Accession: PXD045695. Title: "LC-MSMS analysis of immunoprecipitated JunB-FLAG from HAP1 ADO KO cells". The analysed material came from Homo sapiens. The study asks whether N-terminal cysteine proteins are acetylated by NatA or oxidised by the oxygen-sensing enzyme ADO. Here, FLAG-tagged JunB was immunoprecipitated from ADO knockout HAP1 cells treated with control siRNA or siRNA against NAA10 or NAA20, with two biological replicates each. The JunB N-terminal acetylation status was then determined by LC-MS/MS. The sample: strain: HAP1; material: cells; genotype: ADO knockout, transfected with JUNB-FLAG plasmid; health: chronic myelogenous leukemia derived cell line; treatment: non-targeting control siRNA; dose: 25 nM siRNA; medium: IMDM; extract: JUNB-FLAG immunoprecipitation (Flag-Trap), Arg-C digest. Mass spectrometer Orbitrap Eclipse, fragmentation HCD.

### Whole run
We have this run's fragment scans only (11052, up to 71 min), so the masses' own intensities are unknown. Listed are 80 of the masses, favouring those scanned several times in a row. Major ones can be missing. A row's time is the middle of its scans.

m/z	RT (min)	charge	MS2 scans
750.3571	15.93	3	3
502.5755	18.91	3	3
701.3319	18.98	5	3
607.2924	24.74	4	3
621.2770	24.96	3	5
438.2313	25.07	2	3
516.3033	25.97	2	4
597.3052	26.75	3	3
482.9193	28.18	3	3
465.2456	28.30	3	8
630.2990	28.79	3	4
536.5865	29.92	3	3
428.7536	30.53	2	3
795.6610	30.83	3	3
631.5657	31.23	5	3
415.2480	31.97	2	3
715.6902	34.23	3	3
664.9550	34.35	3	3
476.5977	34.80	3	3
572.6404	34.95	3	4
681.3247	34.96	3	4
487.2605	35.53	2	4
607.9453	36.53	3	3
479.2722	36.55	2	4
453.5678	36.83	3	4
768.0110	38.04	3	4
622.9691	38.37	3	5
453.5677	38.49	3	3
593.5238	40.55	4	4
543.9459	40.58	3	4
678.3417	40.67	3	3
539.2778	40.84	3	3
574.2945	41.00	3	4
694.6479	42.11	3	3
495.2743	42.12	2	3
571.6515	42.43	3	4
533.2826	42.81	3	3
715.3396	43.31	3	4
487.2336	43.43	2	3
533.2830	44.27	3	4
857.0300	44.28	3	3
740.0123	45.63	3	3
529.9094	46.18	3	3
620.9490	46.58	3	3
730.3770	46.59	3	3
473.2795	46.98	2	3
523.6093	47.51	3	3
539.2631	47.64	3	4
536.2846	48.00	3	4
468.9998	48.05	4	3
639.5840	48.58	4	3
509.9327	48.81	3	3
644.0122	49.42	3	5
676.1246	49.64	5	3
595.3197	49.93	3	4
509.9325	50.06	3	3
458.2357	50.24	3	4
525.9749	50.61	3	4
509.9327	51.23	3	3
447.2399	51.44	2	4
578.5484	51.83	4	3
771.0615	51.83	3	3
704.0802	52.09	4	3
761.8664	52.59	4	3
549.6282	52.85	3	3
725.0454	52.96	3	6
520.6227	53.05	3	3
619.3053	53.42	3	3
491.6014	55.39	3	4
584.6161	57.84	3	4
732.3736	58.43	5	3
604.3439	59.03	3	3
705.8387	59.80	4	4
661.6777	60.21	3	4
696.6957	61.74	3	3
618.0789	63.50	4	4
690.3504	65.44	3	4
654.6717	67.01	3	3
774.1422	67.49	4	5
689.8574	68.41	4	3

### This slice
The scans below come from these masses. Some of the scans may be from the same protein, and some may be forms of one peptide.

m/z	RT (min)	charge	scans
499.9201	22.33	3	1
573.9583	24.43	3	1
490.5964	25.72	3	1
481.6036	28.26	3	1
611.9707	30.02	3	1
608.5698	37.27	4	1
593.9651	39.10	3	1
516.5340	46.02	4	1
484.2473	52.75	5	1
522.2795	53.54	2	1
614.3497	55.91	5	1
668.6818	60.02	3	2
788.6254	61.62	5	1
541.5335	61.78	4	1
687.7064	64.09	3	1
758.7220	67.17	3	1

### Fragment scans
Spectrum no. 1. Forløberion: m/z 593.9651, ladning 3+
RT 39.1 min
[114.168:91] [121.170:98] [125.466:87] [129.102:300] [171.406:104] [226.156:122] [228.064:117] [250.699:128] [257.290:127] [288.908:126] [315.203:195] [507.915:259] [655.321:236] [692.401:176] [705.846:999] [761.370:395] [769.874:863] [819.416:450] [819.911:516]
Potential peptides:
#1 AAVQTNMRDFQTELR	90%
Protein: Ubiquitin-associated domain-containing protein 1 (UBAC1, Q9BSL1)
Identified fragments:
705.846,y11(2+)
769.874,y12(2+)
819.911,y13(2+)+i
819.416,y13(2+)
761.370,y12-17(2+)
655.321,y10(2+)

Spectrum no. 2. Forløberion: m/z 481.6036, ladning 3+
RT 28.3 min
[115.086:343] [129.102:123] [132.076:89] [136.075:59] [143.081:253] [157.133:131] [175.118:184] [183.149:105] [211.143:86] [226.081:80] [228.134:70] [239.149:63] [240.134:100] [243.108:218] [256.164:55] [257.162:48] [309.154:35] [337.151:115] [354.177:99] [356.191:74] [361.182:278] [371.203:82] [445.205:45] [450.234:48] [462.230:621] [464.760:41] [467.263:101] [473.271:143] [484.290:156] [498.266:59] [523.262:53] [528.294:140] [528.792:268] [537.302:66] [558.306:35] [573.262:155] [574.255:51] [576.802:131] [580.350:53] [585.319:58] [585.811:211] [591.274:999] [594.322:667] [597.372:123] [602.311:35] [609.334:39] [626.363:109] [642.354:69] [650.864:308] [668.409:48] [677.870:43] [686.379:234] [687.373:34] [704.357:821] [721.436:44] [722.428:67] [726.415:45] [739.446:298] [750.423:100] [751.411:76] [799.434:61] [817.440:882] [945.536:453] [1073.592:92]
Potential peptides:
#1 AAINQKLIETGER	99%
Protein: Transcription and mRNA export factor ENY2 (ENY2, Q9NPA8)
Identified fragments:
591.274,y5
817.440,y7
704.357,y6
594.322,y10(2+)
462.230,y4
945.536,y8
115.086,a2
650.864,y11(2+)
739.446,b7
361.182,y3
528.792,y9-17(2+)
143.081,b2
686.379,y12(2+)
243.108,internal-NQ
585.811,y10-17(2+)
175.118,y1
484.290,internal-INQK
573.262,y5-18
473.271,y8(2+)
528.294,y9-18(2+)
626.363,b6
1073.592,y9
371.203,internal-NQK
356.191,internal-INQ
228.134,internal-IN
642.354,y11-17(2+)
537.302,y9(2+)
799.434,y7-18
498.266,b5
585.319,y10-18(2+)
256.164,b3
257.162,internal-QK
445.205,y4-17
721.436,b7-18
677.870,y12-17(2+)
464.760,y8-17(2+)
609.334,b6-17

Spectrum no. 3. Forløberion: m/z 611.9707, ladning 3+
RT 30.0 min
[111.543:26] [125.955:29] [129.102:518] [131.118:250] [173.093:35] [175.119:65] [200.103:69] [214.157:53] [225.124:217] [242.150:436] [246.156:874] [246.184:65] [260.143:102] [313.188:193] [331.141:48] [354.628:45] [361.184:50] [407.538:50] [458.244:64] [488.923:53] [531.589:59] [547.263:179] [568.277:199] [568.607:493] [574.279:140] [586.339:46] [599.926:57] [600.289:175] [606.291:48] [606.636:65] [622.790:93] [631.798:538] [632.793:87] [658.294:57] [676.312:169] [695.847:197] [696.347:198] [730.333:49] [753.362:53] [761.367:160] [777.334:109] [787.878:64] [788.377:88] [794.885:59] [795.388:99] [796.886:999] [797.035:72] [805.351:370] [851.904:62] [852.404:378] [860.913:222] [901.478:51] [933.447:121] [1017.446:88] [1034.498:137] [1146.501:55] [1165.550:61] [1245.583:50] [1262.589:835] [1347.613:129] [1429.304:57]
Potential peptides:
#1 IQAMKPMTKEEWDAR	99%
Protein: ADP-ribosylation factor-like protein 6-interacting protein 4 (ARL6IP4, Q66PJ3)
Identified fragments:
796.886,y13(2+)
246.156,y2
1262.589,y10
631.798,y10(2+)
242.150,b2
852.404,y14-17(2+)
805.351,y6
860.913,y14(2+)
225.124,b2-17
696.347,y11(2+)+i
695.847,y11(2+)
313.188,b3
547.263,y4
676.312,y5
761.367,y12(2+)
574.279,y14(3+)
1034.498,y8
933.447,y7
260.143,internal-MK
795.388,b13(2+)+i
622.790,y10-18(2+)
788.377,y13-17(2+)
200.103,internal-QA
175.119,y1
787.878,y13-18(2+)
458.244,internal-KPMT
851.904,y14-18(2+)
1165.550,y9
794.885,b13(2+)
658.294,y5-18
214.157,a2
901.478,b8
361.184,y3
606.291,precursor-17(3+)

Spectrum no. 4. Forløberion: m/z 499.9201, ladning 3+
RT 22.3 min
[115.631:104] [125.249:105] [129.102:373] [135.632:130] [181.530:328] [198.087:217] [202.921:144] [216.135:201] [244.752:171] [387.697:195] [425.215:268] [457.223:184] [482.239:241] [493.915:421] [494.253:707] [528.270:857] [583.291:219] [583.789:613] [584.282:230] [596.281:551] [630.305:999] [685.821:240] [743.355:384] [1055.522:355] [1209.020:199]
Potential peptides:
#1 QSVQPSKFNSYGR	90%
Protein: Lysine-specific demethylase 5C (KDM5C, P41229)
Identified fragments:
528.270,y9(2+)
494.253,precursor-17(3+)
583.789,y10-17(2+)
596.281,y5
493.915,precursor-18(3+)
743.355,y6
1055.522,y9
425.215,b4-18
482.239,y4
583.291,y10-18(2+)
198.087,b2-18
216.135,internal-SK

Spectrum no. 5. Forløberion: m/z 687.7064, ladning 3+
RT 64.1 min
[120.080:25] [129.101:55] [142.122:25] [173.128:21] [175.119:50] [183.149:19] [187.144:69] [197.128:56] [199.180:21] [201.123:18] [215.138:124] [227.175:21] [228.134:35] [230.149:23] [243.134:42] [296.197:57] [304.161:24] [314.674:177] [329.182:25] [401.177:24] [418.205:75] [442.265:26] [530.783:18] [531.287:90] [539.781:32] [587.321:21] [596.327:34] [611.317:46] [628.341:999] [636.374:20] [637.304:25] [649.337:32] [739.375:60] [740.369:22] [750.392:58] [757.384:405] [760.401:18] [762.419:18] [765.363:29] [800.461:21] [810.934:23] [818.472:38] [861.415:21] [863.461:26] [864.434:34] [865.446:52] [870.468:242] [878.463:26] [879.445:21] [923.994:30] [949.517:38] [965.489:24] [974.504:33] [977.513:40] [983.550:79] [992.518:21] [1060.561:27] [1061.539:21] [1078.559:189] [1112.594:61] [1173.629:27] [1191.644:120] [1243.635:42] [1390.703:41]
Potential peptides:
#1 LTVQTKFMELLEPLNER	99%
Protein: Spectrin beta chain, non-erythrocytic 1 (SPTBN1, Q01082)
Identified fragments:
628.341,y5
757.384,y6
870.468,y7
1078.559,b9
314.674,y5(2+)
215.138,b2
1191.644,b10
531.287,y4
983.550,y8
418.205,y3
187.144,a2
1112.594,y9
739.375,y6-18
296.197,b3-18
197.128,b2-18
865.446,y14-18(2+)
175.119,y1
611.317,y5-17
243.134,internal-EL
1243.635,y10
1390.703,y11
949.517,b8
818.472,b7
228.134,internal-VQ
596.327,b10(2+)
974.504,y16(2+)
539.781,b9(2+)
923.994,y15(2+)
1173.629,b10-18
442.265,b4
120.080,immonium F
329.182,internal-TVQ
401.177,y3-17
304.161,y2
230.149,internal-TK
587.321,b10-18(2+)
173.128,internal-TV-28
199.180,internal-LL-28
227.175,internal-LL
800.461,b7-18
1061.539,b9-17
201.123,internal-TV
530.783,b9-18(2+)

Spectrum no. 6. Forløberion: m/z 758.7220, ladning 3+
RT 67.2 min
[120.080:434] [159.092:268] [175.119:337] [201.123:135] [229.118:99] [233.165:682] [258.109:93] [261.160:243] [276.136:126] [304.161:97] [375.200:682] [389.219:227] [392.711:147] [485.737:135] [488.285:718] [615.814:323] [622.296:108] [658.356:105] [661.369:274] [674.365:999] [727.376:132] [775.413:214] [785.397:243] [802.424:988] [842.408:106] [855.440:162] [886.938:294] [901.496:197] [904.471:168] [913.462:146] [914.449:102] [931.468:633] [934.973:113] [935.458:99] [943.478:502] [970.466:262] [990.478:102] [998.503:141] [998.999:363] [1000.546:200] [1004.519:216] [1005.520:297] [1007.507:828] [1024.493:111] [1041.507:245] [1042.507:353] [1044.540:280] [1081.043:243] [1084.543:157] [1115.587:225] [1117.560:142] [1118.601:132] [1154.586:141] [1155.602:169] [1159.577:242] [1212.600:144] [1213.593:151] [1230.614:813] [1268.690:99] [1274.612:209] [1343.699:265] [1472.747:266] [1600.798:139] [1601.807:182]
Potential peptides:
#1 LFQLNREVDDLEQWIAER	99%
Protein: Spectrin beta chain, non-erythrocytic 1 (SPTBN1, Q01082)
Identified fragments:
674.365,y5
802.424,y6
1007.507,y16(2+)
1230.614,b10
488.285,y4
375.200,y3
233.165,a2
931.468,y7
943.478,y15(2+)
120.080,immonium F
998.999,y16-17(2+)
175.119,y1
615.814,b10(2+)
886.938,y14(2+)
1044.540,y8
159.092,immonium W
1472.747,b12
1343.699,b11
1081.043,y17(2+)
785.397,y6-17
261.160,b2
1159.577,y9
389.219,b3
1115.587,b9
1274.612,y10
901.496,b7
1601.807,b13+i
1213.593,b10-17
392.711,y6-18(2+)
913.462,y7-18
1212.600,b10-18
998.503,y16-18(2+)
1600.798,b13
201.123,internal-EV-28
276.136,internal-FQ
934.973,y15-17(2+)
914.449,y7-17
229.118,internal-EV
304.161,y2
258.109,internal-EQ
Likely interfering peptide: EPLRMDLADLLTQNPELFR (3+, m/z 757.73): y5 661.369, y6 775.413, b7 855.440, y8 1004.519, b9 1041.507, b10 1154.586

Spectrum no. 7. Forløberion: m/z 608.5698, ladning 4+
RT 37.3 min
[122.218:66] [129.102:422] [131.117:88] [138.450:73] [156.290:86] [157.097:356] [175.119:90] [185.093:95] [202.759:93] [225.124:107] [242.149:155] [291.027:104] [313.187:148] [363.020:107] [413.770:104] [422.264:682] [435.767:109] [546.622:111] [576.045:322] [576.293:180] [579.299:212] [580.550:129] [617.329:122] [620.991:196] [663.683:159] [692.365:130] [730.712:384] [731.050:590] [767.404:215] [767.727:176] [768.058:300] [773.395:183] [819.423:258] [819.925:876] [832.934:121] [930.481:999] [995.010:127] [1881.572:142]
Compared with scan 3, this peptide measures about 597.36 Da heavier. The peaks in common include scan 3's b2, b3 and y1. Moved by the same mass, divided by the ion's charge: scan 3's y10(2+) to 930.481 (y15(2+) here), y14(3+) to 773.395 (y19(3+) here).
Potential peptides:
#1 IQAMKPMTKEEWDARQSIIR	90%
Protein: ADP-ribosylation factor-like protein 6-interacting protein 4 (ARL6IP4, Q66PJ3)
Identified fragments:
930.481,y15(2+)
422.264,y7(2+)
731.050,y18(3+)+i
730.712,y18(3+)
773.395,y19(3+)
242.149,b2
313.187,b3
225.124,b2-17
175.119,y1

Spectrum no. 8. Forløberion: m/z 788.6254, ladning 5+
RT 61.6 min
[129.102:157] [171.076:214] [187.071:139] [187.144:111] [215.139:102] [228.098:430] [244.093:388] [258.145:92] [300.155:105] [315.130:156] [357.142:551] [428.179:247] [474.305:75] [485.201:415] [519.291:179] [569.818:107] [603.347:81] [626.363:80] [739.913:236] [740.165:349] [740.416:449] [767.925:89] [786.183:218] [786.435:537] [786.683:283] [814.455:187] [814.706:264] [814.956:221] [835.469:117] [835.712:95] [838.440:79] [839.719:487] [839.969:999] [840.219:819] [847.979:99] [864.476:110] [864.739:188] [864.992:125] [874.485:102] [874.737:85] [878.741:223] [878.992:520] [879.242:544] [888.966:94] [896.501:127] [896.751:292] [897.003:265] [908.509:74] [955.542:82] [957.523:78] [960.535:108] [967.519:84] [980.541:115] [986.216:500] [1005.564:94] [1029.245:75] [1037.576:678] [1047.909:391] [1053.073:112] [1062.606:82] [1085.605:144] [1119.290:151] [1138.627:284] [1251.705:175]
Potential peptides:
#1 [+42.0106]-AGGEAGVTLGQPHLSRQDLTTLDVTKLTPLSHEVISR	90%
Protein: Eukaryotic translation initiation factor 2 subunit 3 (EIF2S3, P41091) (or a close relative)
Identified fragments:
1037.576,y9
357.142,b4
986.216,y26(3+)
740.416,y6
228.098,b3
485.201,b6
1047.909,y28(3+)
244.093,internal-GGE
1138.627,y10
428.179,b5
171.076,b2
519.291,y9(2+)
1251.705,y11
315.130,internal-GGEA
1119.290,y30(3+)
1085.605,y29(3+)
569.818,y10(2+)
847.979,y15(2+)
1005.564,y18(2+)
258.145,internal-GVT
603.347,y5
626.363,y11(2+)
474.305,y4

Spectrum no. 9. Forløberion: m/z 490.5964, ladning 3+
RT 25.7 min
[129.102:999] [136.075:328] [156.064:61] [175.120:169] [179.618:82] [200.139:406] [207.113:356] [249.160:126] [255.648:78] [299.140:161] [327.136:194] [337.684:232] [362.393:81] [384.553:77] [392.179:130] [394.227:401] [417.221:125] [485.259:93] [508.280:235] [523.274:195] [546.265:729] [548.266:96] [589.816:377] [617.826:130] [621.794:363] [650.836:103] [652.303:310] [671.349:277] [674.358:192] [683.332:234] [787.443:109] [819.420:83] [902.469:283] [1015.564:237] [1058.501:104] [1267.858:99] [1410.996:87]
Potential peptides:
#1 KYYLDLKENQR	99%
Protein: Transcriptional regulator protein Pur-beta (PURB, Q96QR8) (or a close relative)
Identified fragments:
546.265,y4
394.227,y6(2+)
589.816,y9(2+)
136.075,immonium Y
902.469,y7
671.349,y10(2+)
1015.564,y8
508.280,y8(2+)
683.332,b5
337.684,y5(2+)
327.136,internal-YY
674.358,y5
175.120,y1
299.140,internal-YY-28
417.221,y3
787.443,y6

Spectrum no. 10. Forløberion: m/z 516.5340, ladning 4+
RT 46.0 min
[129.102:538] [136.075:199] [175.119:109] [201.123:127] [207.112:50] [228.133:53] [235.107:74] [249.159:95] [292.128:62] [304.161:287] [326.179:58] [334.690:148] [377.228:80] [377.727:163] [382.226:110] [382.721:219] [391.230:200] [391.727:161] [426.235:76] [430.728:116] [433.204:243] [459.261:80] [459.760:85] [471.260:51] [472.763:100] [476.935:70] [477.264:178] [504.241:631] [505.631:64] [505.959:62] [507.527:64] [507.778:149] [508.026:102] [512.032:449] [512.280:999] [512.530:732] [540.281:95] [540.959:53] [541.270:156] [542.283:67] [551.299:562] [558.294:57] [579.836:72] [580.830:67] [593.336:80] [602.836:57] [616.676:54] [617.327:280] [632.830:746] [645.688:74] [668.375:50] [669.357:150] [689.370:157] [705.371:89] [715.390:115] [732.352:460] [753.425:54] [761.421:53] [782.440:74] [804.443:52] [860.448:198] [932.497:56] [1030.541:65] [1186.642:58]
Potential peptides:
#1 QSKVDKLYAGLKDLAEER	99%
Protein: Spectrin beta chain, non-erythrocytic 1 (SPTBN1, Q01082)
Identified fragments:
512.280,precursor-17(4+)
632.830,y11(2+)
512.530,precursor-17(4+)+i
504.241,y4
551.299,y10(2+)
732.352,y6
512.032,precursor-18(4+)
304.161,y2
617.327,y5
433.204,y3
391.230,b7-18(2+)
136.075,immonium Y
860.448,y7
391.727,b7-17(2+)
689.370,y12(2+)
669.357,b6-17
334.690,b6-18(2+)
430.728,y7(2+)
715.390,b13-17(2+)
175.119,y1
472.763,b8-18(2+)
540.281,b5-18
593.336,b11-18(2+)
426.235,b4-17
782.440,b7-17
235.107,internal-YA
645.688,y17(3+)
1030.541,y9
292.128,internal-YAG
1186.642,b11-17
326.179,b3-18
558.294,b5
753.425,y13(2+)
616.676,y16(3+)
540.959,y14(3+)
207.112,internal-YA-28
668.375,b6-18

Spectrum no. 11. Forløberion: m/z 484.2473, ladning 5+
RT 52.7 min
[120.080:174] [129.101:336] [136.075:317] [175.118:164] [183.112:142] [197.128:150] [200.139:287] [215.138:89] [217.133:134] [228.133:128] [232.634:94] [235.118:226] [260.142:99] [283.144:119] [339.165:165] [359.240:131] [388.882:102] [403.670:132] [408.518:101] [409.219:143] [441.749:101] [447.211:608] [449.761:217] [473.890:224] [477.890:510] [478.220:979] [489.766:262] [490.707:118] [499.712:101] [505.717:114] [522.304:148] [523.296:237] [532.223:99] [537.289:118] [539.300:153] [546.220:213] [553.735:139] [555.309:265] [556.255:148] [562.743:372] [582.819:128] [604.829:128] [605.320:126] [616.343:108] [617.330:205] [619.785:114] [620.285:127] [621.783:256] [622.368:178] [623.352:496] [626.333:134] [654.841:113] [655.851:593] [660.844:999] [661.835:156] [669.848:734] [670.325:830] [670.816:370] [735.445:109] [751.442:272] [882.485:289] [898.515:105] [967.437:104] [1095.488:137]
Potential peptides: unknown

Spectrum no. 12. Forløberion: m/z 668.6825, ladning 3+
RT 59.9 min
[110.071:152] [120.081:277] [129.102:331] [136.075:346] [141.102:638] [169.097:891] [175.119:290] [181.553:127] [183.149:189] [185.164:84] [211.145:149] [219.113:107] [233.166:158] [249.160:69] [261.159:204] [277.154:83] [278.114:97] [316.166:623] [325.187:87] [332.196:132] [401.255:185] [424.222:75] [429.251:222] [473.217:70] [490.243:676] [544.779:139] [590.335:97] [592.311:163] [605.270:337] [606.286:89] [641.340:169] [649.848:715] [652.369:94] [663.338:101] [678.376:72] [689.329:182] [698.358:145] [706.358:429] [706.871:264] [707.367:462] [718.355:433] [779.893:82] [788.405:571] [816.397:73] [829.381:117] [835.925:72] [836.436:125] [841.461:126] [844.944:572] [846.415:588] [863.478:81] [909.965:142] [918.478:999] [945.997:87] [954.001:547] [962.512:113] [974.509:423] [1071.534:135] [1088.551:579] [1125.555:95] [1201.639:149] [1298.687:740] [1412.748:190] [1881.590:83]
Potential peptides:
#1 PAFLYNPLNKQIDWER	99%
Protein: UPF0690 protein C1orf52 (C1orf52, Q8N6N3)
Identified fragments:
918.478,y14(2+)
169.097,b2
1298.687,y10
649.848,y10(2+)
490.243,y3
141.102,a2
316.166,b3
846.415,y6
1088.551,y8
844.944,y13(2+)
788.405,y12(2+)
954.001,y15(2+)
718.355,y5
706.358,b6
974.509,y7
136.075,immonium Y
605.270,y4
175.119,y1
120.081,immonium F
706.871,y11(2+)
429.251,b4
261.159,internal-FL
183.149,internal-PL-28
401.255,a4
689.329,b6-17
641.340,y10-17(2+)
592.311,b5
233.166,internal-FL-28
1201.639,y9
211.145,internal-PL
698.358,y11-17(2+)
909.965,y14-17(2+)
544.779,y8(2+)
1071.534,y8-17
332.196,internal-AFL
836.436,y13-17(2+)
829.381,y6-17
219.113,internal-AF
278.114,internal-YN
325.187,internal-NPL
277.154,internal-LY
779.893,y12-17(2+)
424.222,internal-FLY
473.217,y3-17
249.160,internal-LY-28

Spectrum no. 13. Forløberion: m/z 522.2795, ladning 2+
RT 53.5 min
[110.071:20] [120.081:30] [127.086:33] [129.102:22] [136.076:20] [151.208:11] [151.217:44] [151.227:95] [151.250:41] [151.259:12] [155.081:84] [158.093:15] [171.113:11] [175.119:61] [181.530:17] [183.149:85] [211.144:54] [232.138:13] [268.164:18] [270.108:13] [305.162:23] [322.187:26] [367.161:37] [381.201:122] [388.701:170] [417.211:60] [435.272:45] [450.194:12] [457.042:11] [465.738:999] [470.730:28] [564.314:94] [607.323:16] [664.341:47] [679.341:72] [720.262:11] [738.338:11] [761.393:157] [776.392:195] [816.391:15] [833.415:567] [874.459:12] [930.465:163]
Potential peptides:
#1 LPGPDELFR	99%
Protein: UPF0690 protein C1orf52 (C1orf52, Q8N6N3)
Identified fragments:
465.738,y8(2+)
833.415,y7
776.392,y6
388.701,y6(2+)
930.465,y8
564.314,y4
183.149,a2
155.081,internal-PG
679.341,y5
175.119,y1
417.211,y7(2+)
211.144,b2
435.272,y3
367.161,internal-PGPD
127.086,internal-PG-28
120.081,immonium F
322.187,y2
305.162,y2-17
268.164,b3
158.093,y1-17
816.391,y7-17
270.108,internal-GPD

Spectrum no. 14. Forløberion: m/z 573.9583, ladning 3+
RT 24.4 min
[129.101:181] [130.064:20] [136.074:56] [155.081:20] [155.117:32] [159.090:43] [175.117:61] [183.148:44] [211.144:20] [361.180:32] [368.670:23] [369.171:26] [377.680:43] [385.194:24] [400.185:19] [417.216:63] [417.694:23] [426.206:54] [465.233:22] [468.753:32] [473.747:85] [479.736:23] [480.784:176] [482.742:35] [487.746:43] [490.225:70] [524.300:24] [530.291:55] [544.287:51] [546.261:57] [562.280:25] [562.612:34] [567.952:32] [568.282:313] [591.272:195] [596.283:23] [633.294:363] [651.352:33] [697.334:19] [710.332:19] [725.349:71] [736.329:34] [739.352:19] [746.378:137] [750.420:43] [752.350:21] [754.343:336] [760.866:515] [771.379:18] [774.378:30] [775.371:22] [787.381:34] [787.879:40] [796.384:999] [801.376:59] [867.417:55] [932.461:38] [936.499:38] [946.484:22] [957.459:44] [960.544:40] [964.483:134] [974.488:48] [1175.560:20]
Potential peptides:
#1 KAAMRETWLSENQR	99%
Protein: Spectrin beta chain, non-erythrocytic 1 (SPTBN1, Q01082) (or a close relative)
Identified fragments:
796.384,y13(2+)
760.866,y12(2+)
633.294,y5
568.282,precursor-17(3+)
746.378,y6
725.349,y11(2+)
417.216,y3
175.117,y1
546.261,y4
544.287,b9(2+)
974.488,b8
957.459,b8-17
487.746,b8(2+)
159.090,immonium W
787.879,y13-17(2+)
932.461,y7
787.381,y13-18(2+)
567.952,precursor-18(3+)
385.194,b4-17
946.484,a8
752.350,y12-17(2+)
771.379,b7-17

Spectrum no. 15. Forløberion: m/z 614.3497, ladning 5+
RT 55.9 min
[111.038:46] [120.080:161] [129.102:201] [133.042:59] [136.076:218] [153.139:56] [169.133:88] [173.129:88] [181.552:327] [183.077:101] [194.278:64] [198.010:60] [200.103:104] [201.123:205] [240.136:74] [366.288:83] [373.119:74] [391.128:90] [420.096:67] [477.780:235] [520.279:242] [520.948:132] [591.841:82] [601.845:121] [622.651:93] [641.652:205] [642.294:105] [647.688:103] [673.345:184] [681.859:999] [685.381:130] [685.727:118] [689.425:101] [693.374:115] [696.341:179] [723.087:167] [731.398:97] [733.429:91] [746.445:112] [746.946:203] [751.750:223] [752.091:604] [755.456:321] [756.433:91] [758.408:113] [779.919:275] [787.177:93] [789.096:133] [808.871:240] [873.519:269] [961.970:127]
Potential peptides:
#1 VSAVKADLGKIVLTNPVC[+57.0215]TEVGEKIALSR	60%
#2 another sequence or form	40%
Protein: Eukaryotic translation initiation factor 2 subunit 3 (EIF2S3, P41091) (or a close relative), if the peptide is right
Identified fragments:
681.859,y12(2+)
755.456,b15(2+)
779.919,y14(2+)
873.519,y8
520.279,y14(3+)
746.946,b15-17(2+)
673.345,y12-17(2+)
601.845,y11(2+)
746.445,b15-18(2+)
689.425,b14-18(2+)
731.398,y13(2+)
391.128,internal-C[+57.0215]TE
240.136,b3-18
373.119,internal-C[+57.0215]TE-18
133.042,immonium C(cam)

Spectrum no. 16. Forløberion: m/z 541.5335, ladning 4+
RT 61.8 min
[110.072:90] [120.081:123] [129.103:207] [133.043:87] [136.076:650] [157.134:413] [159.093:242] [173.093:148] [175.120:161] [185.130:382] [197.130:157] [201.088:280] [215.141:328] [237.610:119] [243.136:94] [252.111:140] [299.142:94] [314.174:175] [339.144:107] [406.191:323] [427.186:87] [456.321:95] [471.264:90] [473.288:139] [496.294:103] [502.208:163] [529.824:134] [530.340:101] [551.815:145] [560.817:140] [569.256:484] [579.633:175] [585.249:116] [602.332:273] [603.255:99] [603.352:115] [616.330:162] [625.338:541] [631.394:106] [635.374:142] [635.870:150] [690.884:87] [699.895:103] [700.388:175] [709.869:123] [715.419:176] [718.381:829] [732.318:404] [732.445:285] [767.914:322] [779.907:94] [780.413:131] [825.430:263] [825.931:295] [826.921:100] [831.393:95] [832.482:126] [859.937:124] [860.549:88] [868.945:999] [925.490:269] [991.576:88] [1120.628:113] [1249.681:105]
Potential peptides:
#1 LAEISDVWEEMKTTLKNR	99%
Protein: Spectrin beta chain, non-erythrocytic 1 (SPTBN1, Q01082)
Identified fragments:
868.945,y14(2+)
718.381,y11(2+)
625.338,y10(2+)
157.134,a2
185.130,b2
215.141,internal-TL
767.914,y12(2+)
825.931,y13(2+)+i
732.445,y6
201.088,internal-AE
925.490,y15(2+)
825.430,y13(2+)
159.093,immonium W
715.419,y6-17
579.633,y14(3+)
314.174,b3
616.330,y10-18(2+)
175.120,y1
197.130,internal-TL-18
173.093,internal-AE-28
551.815,y9-18(2+)
560.817,y9(2+)
859.937,y14-18(2+)
709.869,y11-17(2+)
1120.628,y9
631.394,y5
1249.681,y10
496.294,y8(2+)
530.340,y4
243.136,internal-EI
860.549,y7
991.576,y8

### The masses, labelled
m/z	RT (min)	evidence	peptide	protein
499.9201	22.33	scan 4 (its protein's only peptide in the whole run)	QSVQPSKFNSYGR	KDM5C (rests on one peptide)
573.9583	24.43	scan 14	KAAMRETWLSENQR	SPTBN1 (or a close relative)
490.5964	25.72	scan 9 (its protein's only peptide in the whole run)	KYYLDLKENQR	PURB (or a close relative) (rests on one peptide)
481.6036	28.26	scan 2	AAINQKLIETGER	ENY2
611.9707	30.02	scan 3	IQAMKPMTKEEWDAR	ARL6IP4
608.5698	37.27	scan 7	IQAMKPMTKEEWDARQSIIR	ARL6IP4
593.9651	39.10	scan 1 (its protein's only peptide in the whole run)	AAVQTNMRDFQTELR	UBAC1 (rests on one peptide)
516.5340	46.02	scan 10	QSKVDKLYAGLKDLAEER	SPTBN1
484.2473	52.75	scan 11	unlabelled	-
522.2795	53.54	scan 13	LPGPDELFR	C1orf52
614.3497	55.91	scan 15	VSAVKADLGKIVLTNPVC[+57.0215]TEVGEKIALSR (uncertain)	EIF2S3 (or a close relative), if the peptide is right
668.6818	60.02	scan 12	PAFLYNPLNKQIDWER	C1orf52
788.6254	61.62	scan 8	[+42.0106]-AGGEAGVTLGQPHLSRQDLTTLDVTKLTPLSHEVISR	EIF2S3 (or a close relative)
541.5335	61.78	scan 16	LAEISDVWEEMKTTLKNR	SPTBN1
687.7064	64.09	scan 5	LTVQTKFMELLEPLNER	SPTBN1
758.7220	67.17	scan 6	LFQLNREVDDLEQWIAER	SPTBN1

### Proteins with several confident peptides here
- Scans 3 and 7: 2 peptides of ADP-ribosylation factor-like protein 6-interacting protein 4 (ARL6IP4, Q66PJ3). These scans cover residues 166-185 of its 237 residues.
- Scans 5, 6, 10, 14 and 16: 5 peptides of Spectrin beta chain, non-erythrocytic 1 (SPTBN1, Q01082). These scans cover residues 430-443, 1037-1054, 1461-1477, 1673-1690 and 1700-1717 of its 2364 residues. 1 of the peptides could also come from a close relative.
- Scans 12 and 13: 2 peptides of UPF0690 protein C1orf52 (C1orf52, Q8N6N3). These scans cover residues 56-64 and 69-84 of its 182 residues.